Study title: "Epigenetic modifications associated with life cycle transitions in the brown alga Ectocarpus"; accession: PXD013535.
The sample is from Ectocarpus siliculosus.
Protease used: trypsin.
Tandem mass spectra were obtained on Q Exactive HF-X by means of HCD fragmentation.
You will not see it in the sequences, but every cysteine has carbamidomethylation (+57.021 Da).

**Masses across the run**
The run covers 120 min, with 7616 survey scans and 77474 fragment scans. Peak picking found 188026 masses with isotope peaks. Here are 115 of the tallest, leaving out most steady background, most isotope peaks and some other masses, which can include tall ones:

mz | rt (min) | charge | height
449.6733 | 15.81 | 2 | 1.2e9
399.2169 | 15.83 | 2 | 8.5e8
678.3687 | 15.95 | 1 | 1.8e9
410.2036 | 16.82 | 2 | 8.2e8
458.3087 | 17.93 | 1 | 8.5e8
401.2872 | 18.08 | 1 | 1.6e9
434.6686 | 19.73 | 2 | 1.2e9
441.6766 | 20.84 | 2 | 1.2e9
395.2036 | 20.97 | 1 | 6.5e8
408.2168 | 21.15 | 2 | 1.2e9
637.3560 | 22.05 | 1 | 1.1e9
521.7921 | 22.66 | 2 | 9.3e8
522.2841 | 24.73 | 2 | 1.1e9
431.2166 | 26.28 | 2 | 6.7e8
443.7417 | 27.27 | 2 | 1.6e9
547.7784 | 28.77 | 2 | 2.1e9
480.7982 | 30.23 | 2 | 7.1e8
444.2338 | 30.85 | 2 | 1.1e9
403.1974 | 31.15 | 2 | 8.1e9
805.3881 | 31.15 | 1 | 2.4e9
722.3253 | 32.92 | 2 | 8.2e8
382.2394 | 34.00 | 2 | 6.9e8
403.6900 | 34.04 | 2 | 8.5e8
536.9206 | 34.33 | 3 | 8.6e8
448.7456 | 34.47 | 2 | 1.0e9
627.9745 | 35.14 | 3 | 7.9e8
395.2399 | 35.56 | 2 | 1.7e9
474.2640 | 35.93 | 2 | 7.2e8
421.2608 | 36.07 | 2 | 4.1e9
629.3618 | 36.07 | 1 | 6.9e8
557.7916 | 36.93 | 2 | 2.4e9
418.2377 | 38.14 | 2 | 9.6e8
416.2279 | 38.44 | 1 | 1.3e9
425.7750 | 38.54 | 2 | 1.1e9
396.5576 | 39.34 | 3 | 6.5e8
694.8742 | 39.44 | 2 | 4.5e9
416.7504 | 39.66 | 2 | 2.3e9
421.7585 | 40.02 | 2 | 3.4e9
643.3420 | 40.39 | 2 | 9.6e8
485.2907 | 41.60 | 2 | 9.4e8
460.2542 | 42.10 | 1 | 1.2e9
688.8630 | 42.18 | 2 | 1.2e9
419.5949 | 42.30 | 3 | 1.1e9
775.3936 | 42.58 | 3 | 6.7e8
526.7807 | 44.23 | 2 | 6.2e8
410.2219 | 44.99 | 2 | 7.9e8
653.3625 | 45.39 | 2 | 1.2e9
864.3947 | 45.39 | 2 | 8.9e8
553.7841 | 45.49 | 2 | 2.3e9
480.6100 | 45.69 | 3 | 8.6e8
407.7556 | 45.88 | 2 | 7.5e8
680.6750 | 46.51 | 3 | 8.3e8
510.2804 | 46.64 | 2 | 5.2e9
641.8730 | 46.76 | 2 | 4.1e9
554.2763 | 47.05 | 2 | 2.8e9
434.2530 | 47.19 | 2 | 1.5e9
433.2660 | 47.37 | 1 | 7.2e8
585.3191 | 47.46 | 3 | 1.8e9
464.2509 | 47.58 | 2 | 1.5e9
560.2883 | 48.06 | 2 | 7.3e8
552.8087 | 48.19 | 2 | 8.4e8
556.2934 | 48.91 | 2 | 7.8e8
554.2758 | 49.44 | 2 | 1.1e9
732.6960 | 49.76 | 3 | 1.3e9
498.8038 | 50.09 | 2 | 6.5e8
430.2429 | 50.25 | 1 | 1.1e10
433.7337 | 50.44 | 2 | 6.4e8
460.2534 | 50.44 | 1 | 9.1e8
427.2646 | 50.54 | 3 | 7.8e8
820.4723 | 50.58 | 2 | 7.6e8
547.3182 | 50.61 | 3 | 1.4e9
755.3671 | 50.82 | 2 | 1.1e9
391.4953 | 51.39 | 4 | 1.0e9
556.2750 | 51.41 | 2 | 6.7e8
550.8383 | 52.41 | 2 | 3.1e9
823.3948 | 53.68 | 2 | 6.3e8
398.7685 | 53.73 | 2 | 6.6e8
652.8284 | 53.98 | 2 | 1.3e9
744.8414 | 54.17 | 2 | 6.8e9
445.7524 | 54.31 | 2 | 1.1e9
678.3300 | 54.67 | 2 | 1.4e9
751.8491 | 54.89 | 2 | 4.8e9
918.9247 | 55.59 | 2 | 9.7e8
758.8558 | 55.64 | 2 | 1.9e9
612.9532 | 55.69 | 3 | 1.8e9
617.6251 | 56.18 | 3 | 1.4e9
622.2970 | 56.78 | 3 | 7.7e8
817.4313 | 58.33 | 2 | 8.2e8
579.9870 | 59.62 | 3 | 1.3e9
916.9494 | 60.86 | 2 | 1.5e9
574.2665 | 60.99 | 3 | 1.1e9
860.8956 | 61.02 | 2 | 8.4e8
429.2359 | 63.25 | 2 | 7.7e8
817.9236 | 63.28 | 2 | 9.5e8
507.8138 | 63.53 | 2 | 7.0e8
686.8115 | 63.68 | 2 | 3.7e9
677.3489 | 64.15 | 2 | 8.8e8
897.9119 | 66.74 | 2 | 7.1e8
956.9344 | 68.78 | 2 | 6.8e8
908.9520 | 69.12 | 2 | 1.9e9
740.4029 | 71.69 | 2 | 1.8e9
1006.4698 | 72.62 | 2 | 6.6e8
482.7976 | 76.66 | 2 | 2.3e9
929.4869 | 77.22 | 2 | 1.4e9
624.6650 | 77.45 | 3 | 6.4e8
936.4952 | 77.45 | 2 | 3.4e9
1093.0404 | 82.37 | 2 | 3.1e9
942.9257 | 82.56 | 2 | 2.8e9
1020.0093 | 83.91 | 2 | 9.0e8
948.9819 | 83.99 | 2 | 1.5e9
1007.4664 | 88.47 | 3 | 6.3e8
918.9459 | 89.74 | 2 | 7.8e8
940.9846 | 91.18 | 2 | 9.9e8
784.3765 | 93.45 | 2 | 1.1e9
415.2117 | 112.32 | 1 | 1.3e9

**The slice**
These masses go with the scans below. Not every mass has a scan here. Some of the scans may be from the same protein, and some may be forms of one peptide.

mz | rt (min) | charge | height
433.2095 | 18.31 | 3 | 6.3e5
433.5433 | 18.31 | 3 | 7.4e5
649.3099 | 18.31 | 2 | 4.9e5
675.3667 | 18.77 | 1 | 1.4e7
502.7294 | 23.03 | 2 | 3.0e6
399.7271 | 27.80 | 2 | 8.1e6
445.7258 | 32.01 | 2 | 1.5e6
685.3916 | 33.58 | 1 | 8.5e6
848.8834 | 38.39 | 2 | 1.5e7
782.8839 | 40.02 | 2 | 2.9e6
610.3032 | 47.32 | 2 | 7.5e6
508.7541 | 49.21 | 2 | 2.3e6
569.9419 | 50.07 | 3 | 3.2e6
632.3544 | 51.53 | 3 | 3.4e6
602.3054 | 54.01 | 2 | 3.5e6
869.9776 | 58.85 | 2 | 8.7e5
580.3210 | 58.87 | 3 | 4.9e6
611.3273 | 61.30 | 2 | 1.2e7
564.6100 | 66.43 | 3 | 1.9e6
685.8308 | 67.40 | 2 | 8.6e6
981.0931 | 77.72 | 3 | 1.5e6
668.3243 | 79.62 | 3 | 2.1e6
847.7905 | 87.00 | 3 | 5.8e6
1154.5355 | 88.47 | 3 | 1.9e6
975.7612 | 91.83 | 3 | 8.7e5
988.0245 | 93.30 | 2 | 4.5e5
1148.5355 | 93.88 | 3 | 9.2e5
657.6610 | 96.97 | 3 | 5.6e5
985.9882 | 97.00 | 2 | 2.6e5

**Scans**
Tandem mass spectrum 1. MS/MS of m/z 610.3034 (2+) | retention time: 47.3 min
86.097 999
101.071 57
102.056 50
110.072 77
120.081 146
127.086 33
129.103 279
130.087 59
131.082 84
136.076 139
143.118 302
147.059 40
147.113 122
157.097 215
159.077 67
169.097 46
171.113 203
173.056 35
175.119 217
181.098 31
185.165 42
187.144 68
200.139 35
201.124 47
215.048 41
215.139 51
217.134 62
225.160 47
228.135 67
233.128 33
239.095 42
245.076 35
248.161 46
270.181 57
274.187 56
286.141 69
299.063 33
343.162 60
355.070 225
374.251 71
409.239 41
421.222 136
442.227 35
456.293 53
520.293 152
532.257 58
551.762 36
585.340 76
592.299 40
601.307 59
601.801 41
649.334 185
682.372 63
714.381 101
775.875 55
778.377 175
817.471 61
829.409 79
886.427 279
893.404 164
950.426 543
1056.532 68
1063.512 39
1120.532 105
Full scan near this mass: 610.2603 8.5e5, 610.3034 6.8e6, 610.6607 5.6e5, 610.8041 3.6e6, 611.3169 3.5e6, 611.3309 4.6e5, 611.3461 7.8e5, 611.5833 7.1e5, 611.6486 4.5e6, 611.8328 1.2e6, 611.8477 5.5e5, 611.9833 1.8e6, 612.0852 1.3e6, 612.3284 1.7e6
Proposed peptide: VGLGDEEVM[+15.9949]VR
Certainty: 99%
Ions assigned: 86.097 is immonium L/I; 102.056 is immonium E; 129.103 is a2; 143.118 is int GL-CO; 157.097 is b2; 171.113 is int GL; 173.056 is int GD; 175.119 is y1; 228.135 is int GLG; 245.076 is int DE; 270.181 is b3; 274.187 is y2; 286.141 is int LGD; 343.162 is int GLGD; 421.222 is y3; 442.227 is b5; 456.293 is y4-CH4SO; 520.293 is y4; 532.257 is y9++; 551.762 is y10-H2O++; 585.340 is y5-CH4SO; 649.334 is y5; 714.381 is y6-CH4SO; 778.377 is y6; 829.409 is y7-CH4SO; 886.427 is y8-CH4SO; 893.404 is y7; 950.426 is y8; 1056.532 is y10-CH4SO; 1063.512 is y9; 1120.532 is y10

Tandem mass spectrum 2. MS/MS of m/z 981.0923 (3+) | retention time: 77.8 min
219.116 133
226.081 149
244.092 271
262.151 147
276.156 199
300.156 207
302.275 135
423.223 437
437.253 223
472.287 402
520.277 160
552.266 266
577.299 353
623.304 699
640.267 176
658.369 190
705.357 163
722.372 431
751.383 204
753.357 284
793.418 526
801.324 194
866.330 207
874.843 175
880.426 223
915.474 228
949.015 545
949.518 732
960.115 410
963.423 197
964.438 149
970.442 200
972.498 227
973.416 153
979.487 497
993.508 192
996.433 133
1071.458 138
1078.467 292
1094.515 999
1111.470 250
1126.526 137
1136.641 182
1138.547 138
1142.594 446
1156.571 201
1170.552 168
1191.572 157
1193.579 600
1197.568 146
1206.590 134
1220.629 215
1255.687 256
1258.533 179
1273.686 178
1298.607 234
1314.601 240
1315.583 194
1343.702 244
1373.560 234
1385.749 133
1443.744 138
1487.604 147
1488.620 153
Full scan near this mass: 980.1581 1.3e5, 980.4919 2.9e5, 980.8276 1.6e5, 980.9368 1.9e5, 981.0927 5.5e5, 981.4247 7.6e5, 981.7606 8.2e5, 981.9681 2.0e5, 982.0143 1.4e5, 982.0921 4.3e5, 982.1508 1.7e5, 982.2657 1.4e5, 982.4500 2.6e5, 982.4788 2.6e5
Proposed peptide: ATGGDTHLGGEDFDNNM[+15.9949]VDWAVAEFEK
Certainty: 99%
Ions assigned: 226.081 is int GGE-H2O; 244.092 is int GGE; 276.156 is y2; 423.223 is y3; 552.266 is y4; 623.304 is y5; 640.267 is b7; 722.372 is y6; 753.357 is b8; 801.324 is b16++; 866.330 is b17-NH3++; 874.843 is b17++; 973.416 is y16++; 979.487 is y8; 996.433 is b11; 1094.515 is y9; 1111.470 is b12; 1193.579 is y10; 1258.533 is b13; 1373.560 is b14; 1487.604 is b15
Probable second peptide in the scan: GLEIGM[+15.9949]AHGYLLLGPFEK (2+, m/z 981.01): 300.156 is b3; 520.277 is y4; 577.299 is y5; 1136.641 is y10; 1273.686 is y11

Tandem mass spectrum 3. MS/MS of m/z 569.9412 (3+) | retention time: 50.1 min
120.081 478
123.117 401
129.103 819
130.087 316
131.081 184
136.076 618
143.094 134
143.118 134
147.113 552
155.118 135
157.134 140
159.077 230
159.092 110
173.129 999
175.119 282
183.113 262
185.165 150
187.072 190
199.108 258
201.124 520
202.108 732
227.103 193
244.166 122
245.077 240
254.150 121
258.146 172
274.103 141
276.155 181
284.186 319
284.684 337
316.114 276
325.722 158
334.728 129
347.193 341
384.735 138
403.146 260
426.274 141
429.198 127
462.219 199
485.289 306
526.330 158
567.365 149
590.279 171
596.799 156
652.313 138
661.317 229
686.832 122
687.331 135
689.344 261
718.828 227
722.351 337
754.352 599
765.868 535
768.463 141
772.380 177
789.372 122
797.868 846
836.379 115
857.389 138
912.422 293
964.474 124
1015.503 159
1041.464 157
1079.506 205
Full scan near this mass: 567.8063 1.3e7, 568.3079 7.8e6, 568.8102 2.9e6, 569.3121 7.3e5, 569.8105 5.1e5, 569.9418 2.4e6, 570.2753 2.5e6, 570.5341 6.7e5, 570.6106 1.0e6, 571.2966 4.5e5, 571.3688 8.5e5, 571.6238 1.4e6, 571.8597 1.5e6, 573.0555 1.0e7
Proposed peptide: LSADEIDKM[+15.9949]VQDAEK
Certainty: 99%
Ions assigned: 129.103 is y1-H2O; 130.087 is y1-NH3; 147.113 is y1; 173.129 is a2; 183.113 is b2-H2O; 201.124 is b2; 244.166 is a3; 254.150 is b3-H2O; 258.146 is y2-H2O; 274.103 is int SAD; 276.155 is y2; 316.114 is int ADE; 347.193 is y3; 403.146 is int SADE; 429.198 is int ADEI; 462.219 is y4; 590.279 is y5; 596.799 is y10++; 652.313 is y11-H2O++; 661.317 is y11++; 686.832 is y12-CH4SO++; 687.331 is y12-CH4SO++ isotope; 689.344 is y6; 718.828 is y12++; 722.351 is y13-CH4SO++; 754.352 is y13++; 765.868 is y14-CH4SO++; 772.380 is y7-CH4SO; 797.868 is y14++; 836.379 is y7; 964.474 is y8; 1015.503 is y9-CH4SO; 1079.506 is y9

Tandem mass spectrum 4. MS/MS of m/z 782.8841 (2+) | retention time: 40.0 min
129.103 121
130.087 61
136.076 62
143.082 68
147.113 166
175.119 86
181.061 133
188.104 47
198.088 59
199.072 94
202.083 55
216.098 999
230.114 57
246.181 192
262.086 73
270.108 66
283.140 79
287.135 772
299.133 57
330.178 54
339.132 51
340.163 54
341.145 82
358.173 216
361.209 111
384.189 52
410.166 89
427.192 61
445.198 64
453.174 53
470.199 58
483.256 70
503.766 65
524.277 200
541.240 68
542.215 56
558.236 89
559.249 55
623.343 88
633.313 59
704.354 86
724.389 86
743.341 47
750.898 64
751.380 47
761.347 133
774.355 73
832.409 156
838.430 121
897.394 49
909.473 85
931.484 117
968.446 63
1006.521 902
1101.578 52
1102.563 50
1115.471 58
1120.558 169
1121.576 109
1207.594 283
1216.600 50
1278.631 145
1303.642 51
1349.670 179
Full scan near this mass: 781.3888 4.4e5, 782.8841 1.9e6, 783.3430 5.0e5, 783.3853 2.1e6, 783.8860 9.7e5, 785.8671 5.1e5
Proposed peptide: SQAASNPANTVYDVK
Certainty: 99%
Ions assigned: 129.103 is y1-H2O; 130.087 is y1-NH3; 136.076 is immonium Y; 143.082 is int AA; 147.113 is y1; 188.104 is a2; 198.088 is b2-H2O; 199.072 is b2-NH3; 202.083 is int SN; 216.098 is b2; 230.114 is int AAS; 246.181 is y2; 270.108 is b3-NH3; 283.140 is int NPA; 287.135 is b3; 299.133 is int SNP; 330.178 is a4; 340.163 is b4-H2O; 341.145 is b4-NH3; 358.173 is b4; 361.209 is y3; 384.189 is int PANT; 427.192 is b5-H2O; 483.256 is int PANTV; 503.766 is y9++; 524.277 is y4; 541.240 is b6-H2O; 542.215 is b6-NH3; 559.249 is b6; 623.343 is y5; 724.389 is y6; 838.430 is y7; 909.473 is y8; 1006.521 is y9; 1102.563 is y10-H2O; 1120.558 is y10; 1207.594 is y11; 1278.631 is y12; 1349.670 is y13

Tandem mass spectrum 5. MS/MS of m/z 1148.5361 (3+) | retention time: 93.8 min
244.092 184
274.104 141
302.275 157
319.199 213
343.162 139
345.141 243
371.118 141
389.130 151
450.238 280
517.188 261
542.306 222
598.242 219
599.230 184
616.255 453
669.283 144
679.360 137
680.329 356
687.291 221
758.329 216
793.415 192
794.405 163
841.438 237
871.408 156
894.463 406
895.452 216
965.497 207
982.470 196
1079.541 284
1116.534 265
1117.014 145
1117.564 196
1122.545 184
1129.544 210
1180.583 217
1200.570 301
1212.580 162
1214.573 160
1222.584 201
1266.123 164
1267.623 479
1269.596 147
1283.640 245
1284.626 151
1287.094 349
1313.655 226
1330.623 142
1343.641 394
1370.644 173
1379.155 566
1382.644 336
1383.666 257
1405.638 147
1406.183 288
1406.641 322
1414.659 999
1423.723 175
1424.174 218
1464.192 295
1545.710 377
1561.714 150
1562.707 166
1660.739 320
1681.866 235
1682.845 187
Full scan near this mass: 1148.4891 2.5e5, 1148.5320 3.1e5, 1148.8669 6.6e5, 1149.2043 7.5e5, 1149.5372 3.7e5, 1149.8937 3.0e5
Proposed peptide: GDTDQVAALENVRDWLDYDSTNATLTEMTAK
Certainty: 99%
Ions assigned: 244.092 is int DQ; 274.104 is b3; 319.199 is y3; 343.162 is int DQV; 345.141 is int TDQ; 371.118 is b4-H2O; 389.130 is b4; 450.238 is y4; 517.188 is b5; 598.242 is b6-H2O; 599.230 is b6-NH3; 616.255 is b6; 669.283 is b7-H2O; 680.329 is y6; 687.291 is b7; 758.329 is b8; 793.415 is y7; 871.408 is b9; 894.463 is y8; 965.497 is y9; 1079.541 is y10; 1180.583 is y11; 1222.584 is y21++; 1267.623 is y12; 1287.094 is y22++; 1343.641 is y23++; 1370.644 is y24-NH3++; 1379.155 is y24++; 1382.644 is y13; 1406.183 is y25-NH3++; 1414.659 is y25++; 1424.174 is b26-H2O++; 1464.192 is y26++; 1545.710 is y14; 1660.739 is y15

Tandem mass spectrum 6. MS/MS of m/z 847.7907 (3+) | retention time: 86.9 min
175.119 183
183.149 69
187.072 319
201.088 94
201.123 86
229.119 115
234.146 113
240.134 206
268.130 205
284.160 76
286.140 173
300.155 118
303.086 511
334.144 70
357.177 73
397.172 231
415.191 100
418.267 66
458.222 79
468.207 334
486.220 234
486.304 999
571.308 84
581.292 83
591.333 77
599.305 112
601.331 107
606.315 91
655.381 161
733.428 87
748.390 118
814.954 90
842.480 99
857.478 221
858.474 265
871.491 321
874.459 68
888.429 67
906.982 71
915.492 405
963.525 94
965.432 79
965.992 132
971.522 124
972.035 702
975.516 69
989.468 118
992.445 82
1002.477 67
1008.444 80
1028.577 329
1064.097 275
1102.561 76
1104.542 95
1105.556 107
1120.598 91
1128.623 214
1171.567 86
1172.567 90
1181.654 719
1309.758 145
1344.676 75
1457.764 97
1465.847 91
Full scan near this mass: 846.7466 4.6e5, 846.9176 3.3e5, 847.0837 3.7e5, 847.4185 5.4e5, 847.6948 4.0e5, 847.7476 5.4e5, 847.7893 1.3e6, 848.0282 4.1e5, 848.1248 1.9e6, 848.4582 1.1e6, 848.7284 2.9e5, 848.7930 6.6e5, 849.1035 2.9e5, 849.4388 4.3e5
Proposed peptide: EGVEAILNSYGVKPIEQIDPLTR
Certainty: 99%
Ions assigned: 175.119 is y1; 187.072 is b2; 201.088 is int EA; 201.123 is int VE-CO; 229.119 is int VE; 268.130 is b3-H2O; 286.140 is b3; 300.155 is int VEA; 357.177 is int QID; 397.172 is b4-H2O; 458.222 is a5; 468.207 is b5-H2O; 486.220 is b5; 486.304 is y4; 571.308 is a6; 581.292 is b6-H2O; 591.333 is y10++; 599.305 is b6; 601.331 is y5; 655.381 is y11++; 733.428 is y13++; 814.954 is y14++; 842.480 is y7; 858.474 is y15++; 906.982 is y16-NH3++; 915.492 is y16++; 963.525 is y17-NH3++; 971.522 is y8; 972.035 is y17++; 1028.577 is y18++; 1064.097 is y19++; 1128.623 is y20++; 1181.654 is y10; 1309.758 is y11; 1457.764 is b14; 1465.847 is y13

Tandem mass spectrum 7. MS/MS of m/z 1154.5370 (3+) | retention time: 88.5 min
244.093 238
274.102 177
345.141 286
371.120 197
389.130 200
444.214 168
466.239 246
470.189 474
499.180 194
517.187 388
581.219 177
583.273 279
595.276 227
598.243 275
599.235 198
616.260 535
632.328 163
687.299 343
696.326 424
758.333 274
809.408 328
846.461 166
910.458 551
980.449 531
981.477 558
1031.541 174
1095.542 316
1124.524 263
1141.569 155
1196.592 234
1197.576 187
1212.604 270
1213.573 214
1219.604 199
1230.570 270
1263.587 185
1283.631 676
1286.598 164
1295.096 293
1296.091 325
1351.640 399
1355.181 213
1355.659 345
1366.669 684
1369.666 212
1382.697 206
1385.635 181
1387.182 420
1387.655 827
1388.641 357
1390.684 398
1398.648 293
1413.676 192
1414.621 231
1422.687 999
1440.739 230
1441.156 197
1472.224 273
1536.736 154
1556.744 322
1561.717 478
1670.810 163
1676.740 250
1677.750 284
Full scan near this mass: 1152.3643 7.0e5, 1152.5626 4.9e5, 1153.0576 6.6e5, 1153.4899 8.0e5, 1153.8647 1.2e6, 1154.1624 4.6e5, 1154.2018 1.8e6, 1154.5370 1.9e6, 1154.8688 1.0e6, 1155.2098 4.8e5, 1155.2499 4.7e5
Proposed peptide: GDTDQVAALENVRDWLDYDSTNATLTEM[+15.9949]TAK isolated at M+2
Certainty: 99%
Ions assigned: 244.093 is int DQ; 274.102 is b3; 345.141 is int TDQ; 371.120 is b4-H2O; 389.130 is b4; 444.214 is int TDQV; 466.239 is y4; 499.180 is b5-H2O; 517.187 is b5; 595.276 is y5; 598.243 is b6-H2O; 599.235 is b6-NH3; 616.260 is b6; 632.328 is y6-CH4SO; 687.299 is b7; 696.326 is y6; 758.333 is b8; 809.408 is y7; 846.461 is y8-CH4SO; 910.458 is y8; 981.477 is y9; 1031.541 is y10-CH4SO; 1095.542 is y10; 1196.592 is y11; 1213.573 is b12; 1230.570 is y21++; 1283.631 is y12; 1286.598 is y22-NH3++; 1295.096 is y22++; 1351.640 is y23++; 1369.666 is b13; 1390.684 is y25-CH4SO++; 1398.648 is y13; 1413.676 is y25-H2O++; 1422.687 is y25++; 1472.224 is y26++; 1561.717 is y14; 1670.810 is b15; 1676.740 is y15; 1677.750 is y15 isotope

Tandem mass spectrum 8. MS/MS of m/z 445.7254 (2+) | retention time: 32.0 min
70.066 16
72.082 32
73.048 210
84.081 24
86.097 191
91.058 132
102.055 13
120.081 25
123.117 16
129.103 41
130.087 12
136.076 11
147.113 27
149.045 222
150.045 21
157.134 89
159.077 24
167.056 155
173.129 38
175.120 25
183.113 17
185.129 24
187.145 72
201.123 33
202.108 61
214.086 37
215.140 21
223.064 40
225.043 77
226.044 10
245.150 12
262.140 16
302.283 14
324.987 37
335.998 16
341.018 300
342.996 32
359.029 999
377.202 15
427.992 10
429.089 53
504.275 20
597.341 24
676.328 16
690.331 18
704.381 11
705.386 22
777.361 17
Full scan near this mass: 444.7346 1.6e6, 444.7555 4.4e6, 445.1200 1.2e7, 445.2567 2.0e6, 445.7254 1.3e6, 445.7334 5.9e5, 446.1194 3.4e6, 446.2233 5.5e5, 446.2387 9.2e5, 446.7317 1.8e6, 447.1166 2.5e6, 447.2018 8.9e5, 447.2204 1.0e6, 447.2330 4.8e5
Against scan 3, the neutral mass is about 817.37 Da lighter. The peaks in common include scan 3's b2 and y1. Moved by the same mass: that scan's y9 to 262.140 (y2 here).
Proposed peptide: LSADEIDK
Certainty: 90%
Ions assigned: 84.081 is immonium K-NH3; 86.097 is immonium L/I; 102.055 is immonium E; 129.103 is y1-H2O; 130.087 is y1-NH3; 147.113 is y1; 173.129 is a2; 183.113 is b2-H2O; 201.123 is b2; 262.140 is y2; 690.331 is y6; 777.361 is y7

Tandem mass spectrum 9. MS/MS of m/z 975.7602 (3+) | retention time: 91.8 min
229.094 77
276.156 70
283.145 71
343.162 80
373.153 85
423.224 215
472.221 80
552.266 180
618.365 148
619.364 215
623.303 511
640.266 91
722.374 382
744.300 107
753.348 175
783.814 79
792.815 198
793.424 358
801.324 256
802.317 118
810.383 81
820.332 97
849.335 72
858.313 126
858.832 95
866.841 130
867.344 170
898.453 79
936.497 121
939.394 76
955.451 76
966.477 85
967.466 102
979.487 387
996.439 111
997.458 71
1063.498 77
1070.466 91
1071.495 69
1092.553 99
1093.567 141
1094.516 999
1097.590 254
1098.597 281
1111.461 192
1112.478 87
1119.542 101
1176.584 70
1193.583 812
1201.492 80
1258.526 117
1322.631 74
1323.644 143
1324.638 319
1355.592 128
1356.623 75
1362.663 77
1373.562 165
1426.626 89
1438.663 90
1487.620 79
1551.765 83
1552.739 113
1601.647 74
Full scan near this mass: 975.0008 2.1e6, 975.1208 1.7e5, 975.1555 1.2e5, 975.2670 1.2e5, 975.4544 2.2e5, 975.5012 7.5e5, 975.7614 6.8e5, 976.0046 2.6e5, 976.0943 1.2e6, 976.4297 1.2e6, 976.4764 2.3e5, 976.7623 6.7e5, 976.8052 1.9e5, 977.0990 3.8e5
Compared with scan 2, this peptide measures about 16.00 Da lighter. Shared peaks include that scan's y2, y3, y4, y5, y6, y8, y9 and y10. Moved by the same mass, divided by the ion's charge: scan 2's b17++ to 866.841.
Proposed peptide: ATGGDTHLGGEDFDNNMVDWAVAEFEK
Certainty: 99%
Ions assigned: 229.094 is int NN; 276.156 is y2; 373.153 is int DWA; 423.224 is y3; 472.221 is int VDWA; 552.266 is y4; 623.303 is y5; 640.266 is b7; 722.374 is y6; 744.300 is b15++; 753.348 is b8; 792.815 is b16-NH3++; 793.424 is y7; 801.324 is b16++; 810.383 is b9; 866.841 is b17++; 867.344 is b17++ isotope; 979.487 is y8; 996.439 is b11; 1094.516 is y9; 1111.461 is b12; 1193.583 is y10; 1258.526 is b13; 1324.638 is y11; 1373.562 is b14; 1438.663 is y12; 1487.620 is b15; 1552.739 is y13; 1601.647 is b16

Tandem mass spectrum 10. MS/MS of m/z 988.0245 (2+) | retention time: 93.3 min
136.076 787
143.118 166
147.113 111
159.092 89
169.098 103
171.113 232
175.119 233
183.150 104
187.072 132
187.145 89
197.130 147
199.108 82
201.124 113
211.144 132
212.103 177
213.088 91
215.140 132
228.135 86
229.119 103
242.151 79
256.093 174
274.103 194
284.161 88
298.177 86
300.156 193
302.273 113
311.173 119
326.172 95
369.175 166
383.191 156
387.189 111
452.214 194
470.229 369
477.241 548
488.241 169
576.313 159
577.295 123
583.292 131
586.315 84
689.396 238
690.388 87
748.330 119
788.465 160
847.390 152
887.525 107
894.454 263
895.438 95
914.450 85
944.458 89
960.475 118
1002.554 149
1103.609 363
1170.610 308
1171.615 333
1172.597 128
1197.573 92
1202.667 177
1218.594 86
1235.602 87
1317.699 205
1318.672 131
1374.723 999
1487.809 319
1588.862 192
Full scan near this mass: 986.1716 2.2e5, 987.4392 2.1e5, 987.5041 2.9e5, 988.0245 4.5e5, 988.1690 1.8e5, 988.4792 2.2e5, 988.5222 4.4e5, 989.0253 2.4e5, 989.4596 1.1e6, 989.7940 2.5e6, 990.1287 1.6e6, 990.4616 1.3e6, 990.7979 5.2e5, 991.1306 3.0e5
Proposed peptide: DASLTIGDVTDVVLVGGSTR
Certainty: 99%
Ions assigned: 143.118 is int IG-CO; 171.113 is int IG; 175.119 is y1; 187.072 is b2; 187.145 is int LT-CO; 197.130 is int LT-H2O; 201.124 is int SL; 215.140 is int LT; 256.093 is b3-H2O; 274.103 is b3; 369.175 is b4-H2O; 387.189 is b4; 470.229 is b5-H2O; 477.241 is y5; 488.241 is b5; 576.313 is y6; 689.396 is y7; 788.465 is y8; 887.525 is y9; 1002.554 is y10; 1103.609 is y11; 1202.667 is y12; 1317.699 is y13; 1374.723 is y14; 1487.809 is y15; 1588.862 is y16

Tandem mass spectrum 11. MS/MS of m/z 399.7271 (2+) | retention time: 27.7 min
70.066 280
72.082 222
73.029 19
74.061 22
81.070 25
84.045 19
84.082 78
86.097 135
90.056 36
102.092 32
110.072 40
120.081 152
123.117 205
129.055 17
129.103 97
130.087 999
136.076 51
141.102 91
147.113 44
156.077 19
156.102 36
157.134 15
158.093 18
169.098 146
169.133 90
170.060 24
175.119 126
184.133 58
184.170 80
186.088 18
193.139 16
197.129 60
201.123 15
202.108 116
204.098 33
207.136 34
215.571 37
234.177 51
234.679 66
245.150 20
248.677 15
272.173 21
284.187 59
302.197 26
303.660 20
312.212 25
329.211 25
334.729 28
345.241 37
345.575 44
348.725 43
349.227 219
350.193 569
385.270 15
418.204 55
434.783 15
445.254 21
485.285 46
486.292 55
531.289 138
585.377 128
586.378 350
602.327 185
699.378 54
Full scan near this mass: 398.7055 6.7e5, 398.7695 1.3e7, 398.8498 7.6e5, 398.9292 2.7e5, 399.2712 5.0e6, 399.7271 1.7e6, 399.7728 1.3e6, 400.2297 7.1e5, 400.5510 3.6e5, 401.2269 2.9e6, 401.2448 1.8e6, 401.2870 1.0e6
Proposed peptide: VPALQDR
Certainty: 99%
Ions assigned: 70.066 is immonium P; 72.082 is immonium V; 84.045 is immonium Q-NH3; 86.097 is immonium L/I; 158.093 is y1-NH3; 169.133 is a2; 175.119 is y1; 197.129 is b2; 350.193 is y6++; 418.204 is y3; 531.289 is y4; 602.327 is y5; 699.378 is y6

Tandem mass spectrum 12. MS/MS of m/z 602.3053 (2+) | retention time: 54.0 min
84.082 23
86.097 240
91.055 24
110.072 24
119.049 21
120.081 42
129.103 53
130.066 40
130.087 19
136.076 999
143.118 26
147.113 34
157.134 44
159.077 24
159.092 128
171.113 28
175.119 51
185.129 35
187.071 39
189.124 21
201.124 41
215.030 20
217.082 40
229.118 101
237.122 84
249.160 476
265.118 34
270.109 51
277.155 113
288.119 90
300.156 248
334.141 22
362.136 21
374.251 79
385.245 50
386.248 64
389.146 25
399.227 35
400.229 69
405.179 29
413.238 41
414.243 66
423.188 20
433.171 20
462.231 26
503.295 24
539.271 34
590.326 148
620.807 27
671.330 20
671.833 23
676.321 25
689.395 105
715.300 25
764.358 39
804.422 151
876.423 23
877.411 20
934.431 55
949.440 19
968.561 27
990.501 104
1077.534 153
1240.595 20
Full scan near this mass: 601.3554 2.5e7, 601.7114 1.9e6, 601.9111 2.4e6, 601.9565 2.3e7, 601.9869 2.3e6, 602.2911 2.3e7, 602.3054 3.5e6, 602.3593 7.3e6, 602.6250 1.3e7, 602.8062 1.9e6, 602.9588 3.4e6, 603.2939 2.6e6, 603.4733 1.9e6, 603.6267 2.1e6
Compared with scan 1, this peptide measures about 16.00 Da lighter. The peaks in common include that scan's y1. Shifted by that mass: scan 1's y7 to 877.411, y8 to 934.431.
Proposed peptide: VGLGDEEVMVR
Certainty: 90%
Ions assigned: 86.097 is immonium L/I; 129.103 is a2; 175.119 is y1; 877.411 is y7; 934.431 is y8
Probable second peptide in the scan: YLADTYSWDVSEARK (3+, m/z 601.96): 147.113 is y1; 277.155 is b2; 374.251 is y3; 503.295 is y4; 590.326 is y5; 689.395 is y6; 804.422 is y7; 990.501 is y8; 1077.534 is y9; 1240.595 is y10

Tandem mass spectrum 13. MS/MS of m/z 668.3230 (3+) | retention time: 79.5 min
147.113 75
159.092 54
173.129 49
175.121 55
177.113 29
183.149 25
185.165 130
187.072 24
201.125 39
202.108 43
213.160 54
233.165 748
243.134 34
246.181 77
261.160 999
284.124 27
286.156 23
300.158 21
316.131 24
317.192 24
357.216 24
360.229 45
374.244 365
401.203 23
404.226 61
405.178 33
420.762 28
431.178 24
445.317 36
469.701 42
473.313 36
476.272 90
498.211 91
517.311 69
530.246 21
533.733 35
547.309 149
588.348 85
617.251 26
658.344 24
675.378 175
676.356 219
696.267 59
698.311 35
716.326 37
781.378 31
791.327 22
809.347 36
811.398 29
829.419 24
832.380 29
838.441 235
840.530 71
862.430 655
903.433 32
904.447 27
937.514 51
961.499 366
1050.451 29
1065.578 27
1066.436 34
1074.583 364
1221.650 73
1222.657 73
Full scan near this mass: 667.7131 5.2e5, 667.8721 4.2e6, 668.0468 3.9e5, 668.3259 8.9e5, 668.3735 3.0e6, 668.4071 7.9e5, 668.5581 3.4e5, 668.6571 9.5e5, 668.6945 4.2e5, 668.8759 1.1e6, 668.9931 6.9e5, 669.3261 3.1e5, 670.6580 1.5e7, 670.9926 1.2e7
Proposed peptide: M[+15.9949]TM[+15.9949]QTALEGAVYSALSAAR
Certainty: 90%
Ions assigned: 175.121 is y1; 317.192 is y3; 404.226 is y4; 517.311 is y5; 588.348 is y6; 658.344 is y7-NH3; 675.378 is y7; 696.267 is b6; 791.327 is b7-H2O; 809.347 is b7; 838.441 is y8; 937.514 is y9; 1065.578 is y11; 1066.436 is b10
Probable second peptide in the scan: IFLVWEATEVK (2+, m/z 667.87): 147.113 is y1; 246.181 is y2; 261.160 is b2; 374.244 is b3; 473.313 is b4; 476.272 is y4; 547.309 is y5; 676.356 is y6; 862.430 is y7; 961.499 is y8; 1074.583 is y9; 1221.650 is y10

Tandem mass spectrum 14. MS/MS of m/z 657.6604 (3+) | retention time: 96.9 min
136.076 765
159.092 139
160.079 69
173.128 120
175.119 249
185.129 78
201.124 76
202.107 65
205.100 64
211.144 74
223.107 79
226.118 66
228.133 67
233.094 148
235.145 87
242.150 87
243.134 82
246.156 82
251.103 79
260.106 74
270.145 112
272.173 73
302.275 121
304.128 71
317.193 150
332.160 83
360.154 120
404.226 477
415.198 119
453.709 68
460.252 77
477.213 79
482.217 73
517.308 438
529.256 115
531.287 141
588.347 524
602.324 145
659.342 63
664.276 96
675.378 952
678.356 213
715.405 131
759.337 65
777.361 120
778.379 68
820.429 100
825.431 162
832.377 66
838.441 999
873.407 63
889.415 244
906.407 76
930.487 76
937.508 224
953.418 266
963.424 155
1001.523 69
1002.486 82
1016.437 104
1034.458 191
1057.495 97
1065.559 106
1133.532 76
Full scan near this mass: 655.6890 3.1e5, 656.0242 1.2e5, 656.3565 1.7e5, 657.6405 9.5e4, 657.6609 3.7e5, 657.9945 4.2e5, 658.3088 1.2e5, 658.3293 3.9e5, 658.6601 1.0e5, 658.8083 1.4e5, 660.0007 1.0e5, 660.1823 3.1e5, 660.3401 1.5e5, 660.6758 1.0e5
Relative to scan 13, the neutral mass is about 31.99 Da lighter. Recurring here: scan 13's y3, y4, y5, y6, y7, y8, y9 and y11. Moved by the same mass: that scan's b6 to 664.276, b7 to 777.361, b10 to 1034.458.
Proposed peptide: MTMQTALEGAVYSALSAAR
Certainty: 99%
Ions assigned: 136.076 is immonium Y; 173.128 is int LS-CO; 175.119 is y1; 185.129 is int AL; 201.124 is int LS; 205.100 is a2; 223.107 is int YS-CO; 228.133 is int GAV; 233.094 is b2; 243.134 is int LE; 246.156 is y2; 251.103 is int YS; 260.106 is int MQ; 317.193 is y3; 404.226 is y4; 460.252 is y9-H2O++; 517.308 is y5; 588.347 is y6; 664.276 is b6; 675.378 is y7; 777.361 is b7; 820.429 is y8-H2O; 838.441 is y8; 906.407 is b8; 937.508 is y9; 963.424 is b9; 1016.437 is b10-H2O; 1034.458 is b10; 1065.559 is y11; 1133.532 is b11

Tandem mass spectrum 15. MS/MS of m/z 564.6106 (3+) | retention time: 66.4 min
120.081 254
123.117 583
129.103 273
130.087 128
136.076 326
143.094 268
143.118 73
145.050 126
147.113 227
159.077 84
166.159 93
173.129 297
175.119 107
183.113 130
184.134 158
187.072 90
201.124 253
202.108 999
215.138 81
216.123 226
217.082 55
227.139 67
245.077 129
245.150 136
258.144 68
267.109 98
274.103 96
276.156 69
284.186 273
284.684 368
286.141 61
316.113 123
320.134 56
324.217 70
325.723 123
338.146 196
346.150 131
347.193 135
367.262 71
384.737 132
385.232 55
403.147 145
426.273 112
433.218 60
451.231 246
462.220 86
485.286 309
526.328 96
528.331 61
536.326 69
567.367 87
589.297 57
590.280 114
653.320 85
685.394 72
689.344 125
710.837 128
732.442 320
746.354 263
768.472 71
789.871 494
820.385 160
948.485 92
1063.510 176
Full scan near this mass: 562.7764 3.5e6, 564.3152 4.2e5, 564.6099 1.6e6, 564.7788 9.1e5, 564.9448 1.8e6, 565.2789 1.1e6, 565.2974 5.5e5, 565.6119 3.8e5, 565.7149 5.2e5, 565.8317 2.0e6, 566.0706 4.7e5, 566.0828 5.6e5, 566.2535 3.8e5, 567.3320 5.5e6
Relative to scan 3, the neutral mass is about 15.99 Da lighter. Shared peaks include that scan's b2, y1, y2, y3, y4, y5 and y6. Moved by the same mass, divided by the ion's charge: that scan's y7 to 820.385, y8 to 948.485, y9 to 1063.510, y11++ to 653.320, y12++ to 710.837.
Proposed peptide: LSADEIDKMVQDAEK
Certainty: 99%
Ions assigned: 129.103 is y1-H2O; 130.087 is y1-NH3; 147.113 is y1; 173.129 is a2; 183.113 is b2-H2O; 201.124 is b2; 258.144 is y2-H2O; 274.103 is int SAD; 276.156 is y2; 316.113 is int ADE; 347.193 is y3; 403.147 is int SADE; 462.220 is y4; 590.280 is y5; 653.320 is y11++; 689.344 is y6; 710.837 is y12++; 746.354 is y13++; 789.871 is y14++; 820.385 is y7; 948.485 is y8; 1063.510 is y9

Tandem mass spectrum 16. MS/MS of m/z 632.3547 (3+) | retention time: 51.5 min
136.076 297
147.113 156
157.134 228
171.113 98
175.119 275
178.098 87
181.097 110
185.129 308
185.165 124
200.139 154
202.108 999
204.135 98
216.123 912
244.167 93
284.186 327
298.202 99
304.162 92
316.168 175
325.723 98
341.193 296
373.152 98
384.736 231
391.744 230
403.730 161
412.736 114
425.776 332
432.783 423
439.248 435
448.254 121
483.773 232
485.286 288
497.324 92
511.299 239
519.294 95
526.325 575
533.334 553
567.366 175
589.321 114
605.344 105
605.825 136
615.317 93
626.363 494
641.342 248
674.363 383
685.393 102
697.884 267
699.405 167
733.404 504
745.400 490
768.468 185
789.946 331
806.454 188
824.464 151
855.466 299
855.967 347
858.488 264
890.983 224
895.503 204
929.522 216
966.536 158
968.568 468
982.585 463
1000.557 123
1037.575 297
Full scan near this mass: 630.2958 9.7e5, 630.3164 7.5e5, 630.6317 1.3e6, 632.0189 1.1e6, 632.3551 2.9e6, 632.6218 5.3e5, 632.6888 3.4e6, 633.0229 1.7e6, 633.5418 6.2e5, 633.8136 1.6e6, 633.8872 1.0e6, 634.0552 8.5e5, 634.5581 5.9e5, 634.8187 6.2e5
Proposed peptide: RIINEPTAAALAYGLHGK
Certainty: 99%
Ions assigned: 136.076 is immonium Y; 147.113 is y1; 204.135 is y2; 341.193 is y3; 403.730 is b7-H2O++; 412.736 is b7++; 439.248 is b8-H2O++; 448.254 is b8++; 483.773 is b9++; 497.324 is b4; 511.299 is y5; 519.294 is b10++; 626.363 is b5; 674.363 is y6; 745.400 is y7; 806.454 is b7-H2O; 824.464 is b7; 858.488 is y8; 895.503 is b8; 929.522 is y9; 966.536 is b9; 1000.557 is y10; 1037.575 is b10

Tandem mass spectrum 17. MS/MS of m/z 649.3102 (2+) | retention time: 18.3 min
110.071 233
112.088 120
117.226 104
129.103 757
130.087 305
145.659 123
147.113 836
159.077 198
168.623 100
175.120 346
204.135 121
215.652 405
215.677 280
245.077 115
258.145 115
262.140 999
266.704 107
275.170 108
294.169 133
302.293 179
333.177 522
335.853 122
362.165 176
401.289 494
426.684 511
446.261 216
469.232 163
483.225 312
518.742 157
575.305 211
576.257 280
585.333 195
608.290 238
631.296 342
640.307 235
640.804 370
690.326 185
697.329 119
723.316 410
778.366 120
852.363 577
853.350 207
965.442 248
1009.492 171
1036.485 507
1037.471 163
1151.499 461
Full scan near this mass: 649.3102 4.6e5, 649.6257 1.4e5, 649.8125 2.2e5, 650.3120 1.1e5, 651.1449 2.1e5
Proposed peptide: HRAQDDELADK
Certainty: 99%
Ions assigned: 110.071 is immonium H; 112.088 is immonium R-NH3; 129.103 is y1-H2O; 130.087 is y1-NH3; 147.113 is y1; 245.077 is int DE; 262.140 is y2; 294.169 is b2; 333.177 is y3; 362.165 is b6++; 426.684 is b7++; 446.261 is y4; 483.225 is b8++; 518.742 is b9++; 575.305 is y5; 576.257 is b10++; 608.290 is b5; 640.307 is prec-H2O++; 640.804 is prec-NH3++; 690.326 is y6; 723.316 is b6; 852.363 is b7; 965.442 is b8; 1036.485 is b9; 1151.499 is b10

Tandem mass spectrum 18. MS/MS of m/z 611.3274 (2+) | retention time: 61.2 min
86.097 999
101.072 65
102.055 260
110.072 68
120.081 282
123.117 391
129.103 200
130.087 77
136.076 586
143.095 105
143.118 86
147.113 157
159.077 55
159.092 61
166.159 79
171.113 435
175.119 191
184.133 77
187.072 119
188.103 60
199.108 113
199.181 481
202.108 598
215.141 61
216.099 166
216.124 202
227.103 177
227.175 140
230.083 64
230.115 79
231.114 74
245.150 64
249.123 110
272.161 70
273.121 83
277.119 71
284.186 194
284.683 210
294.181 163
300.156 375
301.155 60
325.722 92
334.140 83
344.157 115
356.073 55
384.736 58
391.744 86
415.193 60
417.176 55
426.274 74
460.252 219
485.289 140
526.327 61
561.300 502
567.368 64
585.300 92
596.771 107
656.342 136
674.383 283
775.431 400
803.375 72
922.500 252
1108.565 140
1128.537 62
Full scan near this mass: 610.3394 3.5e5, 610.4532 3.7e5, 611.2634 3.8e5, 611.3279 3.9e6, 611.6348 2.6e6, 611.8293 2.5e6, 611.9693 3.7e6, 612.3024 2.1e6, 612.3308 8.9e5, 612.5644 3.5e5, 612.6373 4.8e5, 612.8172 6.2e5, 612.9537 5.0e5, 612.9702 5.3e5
Proposed peptide: LGEFTITGVER
Certainty: 99%
Ions assigned: 86.097 is immonium L/I; 102.055 is immonium E; 120.081 is immonium F; 143.118 is a2; 171.113 is b2; 175.119 is y1; 272.161 is a3; 300.156 is b3; 334.140 is int GEF; 460.252 is y4; 561.300 is y5; 674.383 is y6; 775.431 is y7; 922.500 is y8; 1108.565 is y10

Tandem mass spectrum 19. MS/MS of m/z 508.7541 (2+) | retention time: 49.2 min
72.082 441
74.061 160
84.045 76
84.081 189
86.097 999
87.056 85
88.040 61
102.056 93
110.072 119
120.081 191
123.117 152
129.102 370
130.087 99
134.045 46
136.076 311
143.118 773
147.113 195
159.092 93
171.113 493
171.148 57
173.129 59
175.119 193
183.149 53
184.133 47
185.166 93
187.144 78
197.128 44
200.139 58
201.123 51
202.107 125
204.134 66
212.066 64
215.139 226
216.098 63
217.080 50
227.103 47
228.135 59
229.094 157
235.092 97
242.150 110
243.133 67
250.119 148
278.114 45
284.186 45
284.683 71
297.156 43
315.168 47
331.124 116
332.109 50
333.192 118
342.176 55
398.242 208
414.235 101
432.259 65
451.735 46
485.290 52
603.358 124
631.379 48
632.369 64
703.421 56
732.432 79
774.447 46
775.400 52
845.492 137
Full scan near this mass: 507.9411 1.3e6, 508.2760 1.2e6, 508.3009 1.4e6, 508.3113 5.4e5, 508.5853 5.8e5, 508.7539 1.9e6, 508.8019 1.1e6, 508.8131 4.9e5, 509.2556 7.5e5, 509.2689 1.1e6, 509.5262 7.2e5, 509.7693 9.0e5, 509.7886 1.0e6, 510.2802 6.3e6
Proposed peptide: NNLGVAVNTD
Certainty: 45%
Ions assigned: 72.082 is immonium V; 74.061 is immonium T; 86.097 is immonium L/I; 87.056 is a1; 88.040 is immonium D; 134.045 is y1; 212.066 is b2-NH3; 217.080 is y2-H2O; 228.135 is int GVA; 229.094 is b2; 235.092 is y2; 297.156 is int VNT-H2O; 315.168 is int VNT; 331.124 is y3-H2O; 332.109 is y3-NH3; 342.176 is b3

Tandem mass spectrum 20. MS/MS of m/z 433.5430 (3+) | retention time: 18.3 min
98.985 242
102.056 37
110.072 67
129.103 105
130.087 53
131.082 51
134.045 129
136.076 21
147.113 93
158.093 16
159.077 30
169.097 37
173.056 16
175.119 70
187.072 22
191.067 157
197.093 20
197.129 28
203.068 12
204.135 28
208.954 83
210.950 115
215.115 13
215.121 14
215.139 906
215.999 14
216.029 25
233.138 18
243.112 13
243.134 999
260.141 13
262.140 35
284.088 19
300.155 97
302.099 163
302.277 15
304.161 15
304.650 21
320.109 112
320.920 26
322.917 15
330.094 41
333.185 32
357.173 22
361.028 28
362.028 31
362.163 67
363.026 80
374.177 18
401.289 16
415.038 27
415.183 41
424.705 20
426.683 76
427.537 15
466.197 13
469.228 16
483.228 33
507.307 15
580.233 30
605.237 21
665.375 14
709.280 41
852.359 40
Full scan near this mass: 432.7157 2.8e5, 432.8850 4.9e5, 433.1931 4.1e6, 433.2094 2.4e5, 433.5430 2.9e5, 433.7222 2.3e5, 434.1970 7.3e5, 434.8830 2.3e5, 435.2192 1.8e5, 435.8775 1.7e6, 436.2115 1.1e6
Proposed peptide: HRAQDDELADK isolated at M+1
Certainty: 80%
Ions assigned: 102.056 is immonium E; 110.072 is immonium H; 129.103 is y1-H2O; 130.087 is y1-NH3; 147.113 is y1; 215.121 is y4-NH3++; 262.140 is y2; 304.650 is b5++; 362.163 is b6++; 426.683 is b7++; 427.537 is prec-NH3+++; 483.228 is b8++; 852.359 is b7

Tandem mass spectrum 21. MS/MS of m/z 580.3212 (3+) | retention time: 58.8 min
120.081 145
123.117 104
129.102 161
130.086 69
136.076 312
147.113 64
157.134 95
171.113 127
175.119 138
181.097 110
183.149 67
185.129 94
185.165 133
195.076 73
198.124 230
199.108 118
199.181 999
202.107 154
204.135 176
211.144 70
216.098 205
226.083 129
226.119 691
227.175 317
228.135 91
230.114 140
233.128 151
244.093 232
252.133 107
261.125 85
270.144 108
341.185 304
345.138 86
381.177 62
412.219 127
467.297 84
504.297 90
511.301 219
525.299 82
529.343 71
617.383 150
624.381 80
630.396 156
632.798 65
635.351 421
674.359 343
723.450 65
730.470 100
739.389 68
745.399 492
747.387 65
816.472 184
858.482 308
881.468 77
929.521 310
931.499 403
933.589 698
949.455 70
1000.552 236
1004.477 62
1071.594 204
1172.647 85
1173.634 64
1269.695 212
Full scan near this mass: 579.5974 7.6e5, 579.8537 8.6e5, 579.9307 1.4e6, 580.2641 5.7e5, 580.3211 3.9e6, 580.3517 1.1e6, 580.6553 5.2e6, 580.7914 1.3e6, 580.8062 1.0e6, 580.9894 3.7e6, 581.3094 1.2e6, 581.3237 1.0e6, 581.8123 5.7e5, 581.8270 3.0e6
Relative to scan 16, this peptide measures about 156.10 Da lighter. Recurring here: that scan's y1, y2, y5, y6, y7, y8, y9 and y10. Shifted by that mass: that scan's b10 to 881.468 (b9 here).
Proposed peptide: IINEPTAAALAYGLHGK
Certainty: 99%
Ions assigned: 129.102 is y1-H2O; 130.086 is y1-NH3; 136.076 is immonium Y; 147.113 is y1; 157.134 is int AL-CO; 171.113 is int GL; 181.097 is int PT-H2O; 185.129 is int AL; 199.108 is int PT; 199.181 is a2; 204.135 is y2; 216.098 is int NE-CO; 226.083 is int NE-H2O; 227.175 is b2; 228.135 is int IN; 244.093 is int NE; 252.133 is int PTA-H2O; 270.144 is int PTA; 412.219 is int PTAAA; 511.301 is y5; 525.299 is int PTAAAL; 635.351 is y13++; 674.359 is y6; 745.399 is y7; 858.482 is y8; 881.468 is b9; 929.521 is y9; 1000.552 is y10; 1071.594 is y11; 1172.647 is y12; 1269.695 is y13
Probable second peptide in the scan: TQDWTLQIR (2+, m/z 580.81): 175.119 is y1; 230.114 is b2; 345.138 is b3; 529.343 is y4; 630.396 is y5; 816.472 is y6; 931.499 is y7

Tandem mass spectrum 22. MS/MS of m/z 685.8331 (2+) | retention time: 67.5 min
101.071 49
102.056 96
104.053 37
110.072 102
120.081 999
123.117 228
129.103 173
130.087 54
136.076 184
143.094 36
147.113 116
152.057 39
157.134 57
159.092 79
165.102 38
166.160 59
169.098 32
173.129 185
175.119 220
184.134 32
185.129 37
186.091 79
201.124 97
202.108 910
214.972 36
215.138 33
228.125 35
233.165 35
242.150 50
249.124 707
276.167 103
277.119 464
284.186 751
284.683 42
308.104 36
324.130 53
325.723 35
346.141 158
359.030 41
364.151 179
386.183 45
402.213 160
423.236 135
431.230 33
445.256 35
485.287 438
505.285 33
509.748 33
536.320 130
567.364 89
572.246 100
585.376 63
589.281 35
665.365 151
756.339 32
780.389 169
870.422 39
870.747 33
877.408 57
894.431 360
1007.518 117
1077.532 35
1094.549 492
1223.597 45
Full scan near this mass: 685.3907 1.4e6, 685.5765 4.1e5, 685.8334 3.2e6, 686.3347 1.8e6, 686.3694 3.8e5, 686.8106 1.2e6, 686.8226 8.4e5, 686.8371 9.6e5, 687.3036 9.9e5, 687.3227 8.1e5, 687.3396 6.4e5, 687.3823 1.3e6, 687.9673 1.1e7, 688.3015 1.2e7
Proposed peptide: FESLNDELFTR
Certainty: 99%
Ions assigned: 102.056 is immonium E; 120.081 is immonium F; 173.129 is int SL-CO; 175.119 is y1; 201.124 is int SL; 249.124 is a2; 276.167 is y2; 277.119 is b2; 346.141 is b3-H2O; 364.151 is b3; 423.236 is y3; 536.320 is y4; 665.365 is y5; 780.389 is y6; 877.408 is y7-NH3; 894.431 is y7; 1007.518 is y8; 1077.532 is y9-NH3; 1094.549 is y9; 1223.597 is y10

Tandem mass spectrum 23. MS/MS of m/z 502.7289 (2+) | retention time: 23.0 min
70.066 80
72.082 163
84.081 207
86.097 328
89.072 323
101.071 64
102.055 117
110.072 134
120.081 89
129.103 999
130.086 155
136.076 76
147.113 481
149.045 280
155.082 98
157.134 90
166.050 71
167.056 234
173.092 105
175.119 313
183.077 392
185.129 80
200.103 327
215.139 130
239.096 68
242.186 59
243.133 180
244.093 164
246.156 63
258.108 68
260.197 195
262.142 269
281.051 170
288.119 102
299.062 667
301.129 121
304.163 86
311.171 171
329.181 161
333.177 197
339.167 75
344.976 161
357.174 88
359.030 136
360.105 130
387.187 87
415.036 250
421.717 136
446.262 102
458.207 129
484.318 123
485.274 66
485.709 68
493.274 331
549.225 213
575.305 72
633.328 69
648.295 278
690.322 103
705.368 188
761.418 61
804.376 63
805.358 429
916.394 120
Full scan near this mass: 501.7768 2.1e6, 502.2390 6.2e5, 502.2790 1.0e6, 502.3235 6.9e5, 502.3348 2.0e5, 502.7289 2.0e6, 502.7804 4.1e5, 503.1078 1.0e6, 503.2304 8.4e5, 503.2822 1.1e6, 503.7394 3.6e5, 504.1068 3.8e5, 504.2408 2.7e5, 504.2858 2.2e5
Against scan 17, the neutral mass is about 293.16 Da lighter. The peaks in common include that scan's y1, y2, y3, y4 and y5.
Proposed peptide: AQDDELADK
Certainty: 99%
Ions assigned: 84.081 is immonium K-NH3; 86.097 is immonium L/I; 101.071 is immonium Q; 102.055 is immonium E; 129.103 is y1-H2O; 130.086 is y1-NH3; 147.113 is y1; 183.077 is b2-NH3; 200.103 is b2; 262.142 is y2; 333.177 is y3; 360.105 is int DDE; 446.262 is y4; 458.207 is y8-H2O++; 575.305 is y5; 805.358 is y7; 916.394 is y8-NH3

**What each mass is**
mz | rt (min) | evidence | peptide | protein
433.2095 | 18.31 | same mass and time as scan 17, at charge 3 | HRAQDDELADK | HSP
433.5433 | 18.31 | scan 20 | HRAQDDELADK isolated at M+1 (uncertain) | HSP, if the peptide is right
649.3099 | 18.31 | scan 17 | HRAQDDELADK | HSP
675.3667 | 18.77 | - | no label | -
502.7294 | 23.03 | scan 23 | AQDDELADK | HSP
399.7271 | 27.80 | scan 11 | VPALQDR | HSP
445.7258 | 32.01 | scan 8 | LSADEIDK | HSP
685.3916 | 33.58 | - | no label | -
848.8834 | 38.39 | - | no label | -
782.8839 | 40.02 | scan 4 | SQAASNPANTVYDVK | HSP
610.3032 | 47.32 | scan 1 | VGLGDEEVM[+15.9949]VR | Nitrite/Sulfite reductase ferredoxin-like domain-containing protein (D7FYK2)
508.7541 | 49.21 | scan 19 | NNLGVAVNTD (only a guess) | HSP, if the peptide is right
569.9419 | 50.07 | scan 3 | LSADEIDKM[+15.9949]VQDAEK | HSP
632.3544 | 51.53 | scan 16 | RIINEPTAAALAYGLHGK | HSP
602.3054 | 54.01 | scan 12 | VGLGDEEVMVR | Nitrite/Sulfite reductase ferredoxin-like domain-containing protein (D7FYK2)
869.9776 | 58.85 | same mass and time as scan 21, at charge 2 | IINEPTAAALAYGLHGK | HSP
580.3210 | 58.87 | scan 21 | IINEPTAAALAYGLHGK | HSP
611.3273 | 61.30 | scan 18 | LGEFTITGVER | HSP
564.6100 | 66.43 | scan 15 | LSADEIDKMVQDAEK | HSP
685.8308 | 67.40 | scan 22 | FESLNDELFTR | HSP
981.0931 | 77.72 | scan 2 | ATGGDTHLGGEDFDNNM[+15.9949]VDWAVAEFEK | HSP
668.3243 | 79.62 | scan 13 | M[+15.9949]TM[+15.9949]QTALEGAVYSALSAAR | HSP
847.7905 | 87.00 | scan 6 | EGVEAILNSYGVKPIEQIDPLTR | Nitrite/Sulfite reductase ferredoxin-like domain-containing protein (D7FYK2)
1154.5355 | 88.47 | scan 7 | GDTDQVAALENVRDWLDYDSTNATLTEM[+15.9949]TAK isolated at M+2 | HSP
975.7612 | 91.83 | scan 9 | ATGGDTHLGGEDFDNNMVDWAVAEFEK | HSP
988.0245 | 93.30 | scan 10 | DASLTIGDVTDVVLVGGSTR | HSP
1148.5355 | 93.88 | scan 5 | GDTDQVAALENVRDWLDYDSTNATLTEMTAK | HSP
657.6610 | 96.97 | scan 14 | MTMQTALEGAVYSALSAAR | HSP
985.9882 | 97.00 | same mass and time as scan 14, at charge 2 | MTMQTALEGAVYSALSAAR | HSP

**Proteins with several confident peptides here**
- Scans 1, 6 and 12: 2 peptides of Nitrite/Sulfite reductase ferredoxin-like domain-containing protein (Esi_0346_0011, D7FYK2). These scans cover residues 36-58 and 94-104 of its 208 residues.
- Scans 2, 3, 4, 5, 7, 8, 9, 10, 11, 13, 14, 15, 16, 17, 18, 21, 22 and 23: 14 peptides of Molecular chaperones HSP70/HSC70, HSP70 superfamily (HSP, D7FNT3). These scans cover residues 70-84, 185-202, 241-267, 326-336, 347-373, 488-498, 542-586 and 589-619 of its 634 residues. Scans 19 and 20 may belong here too.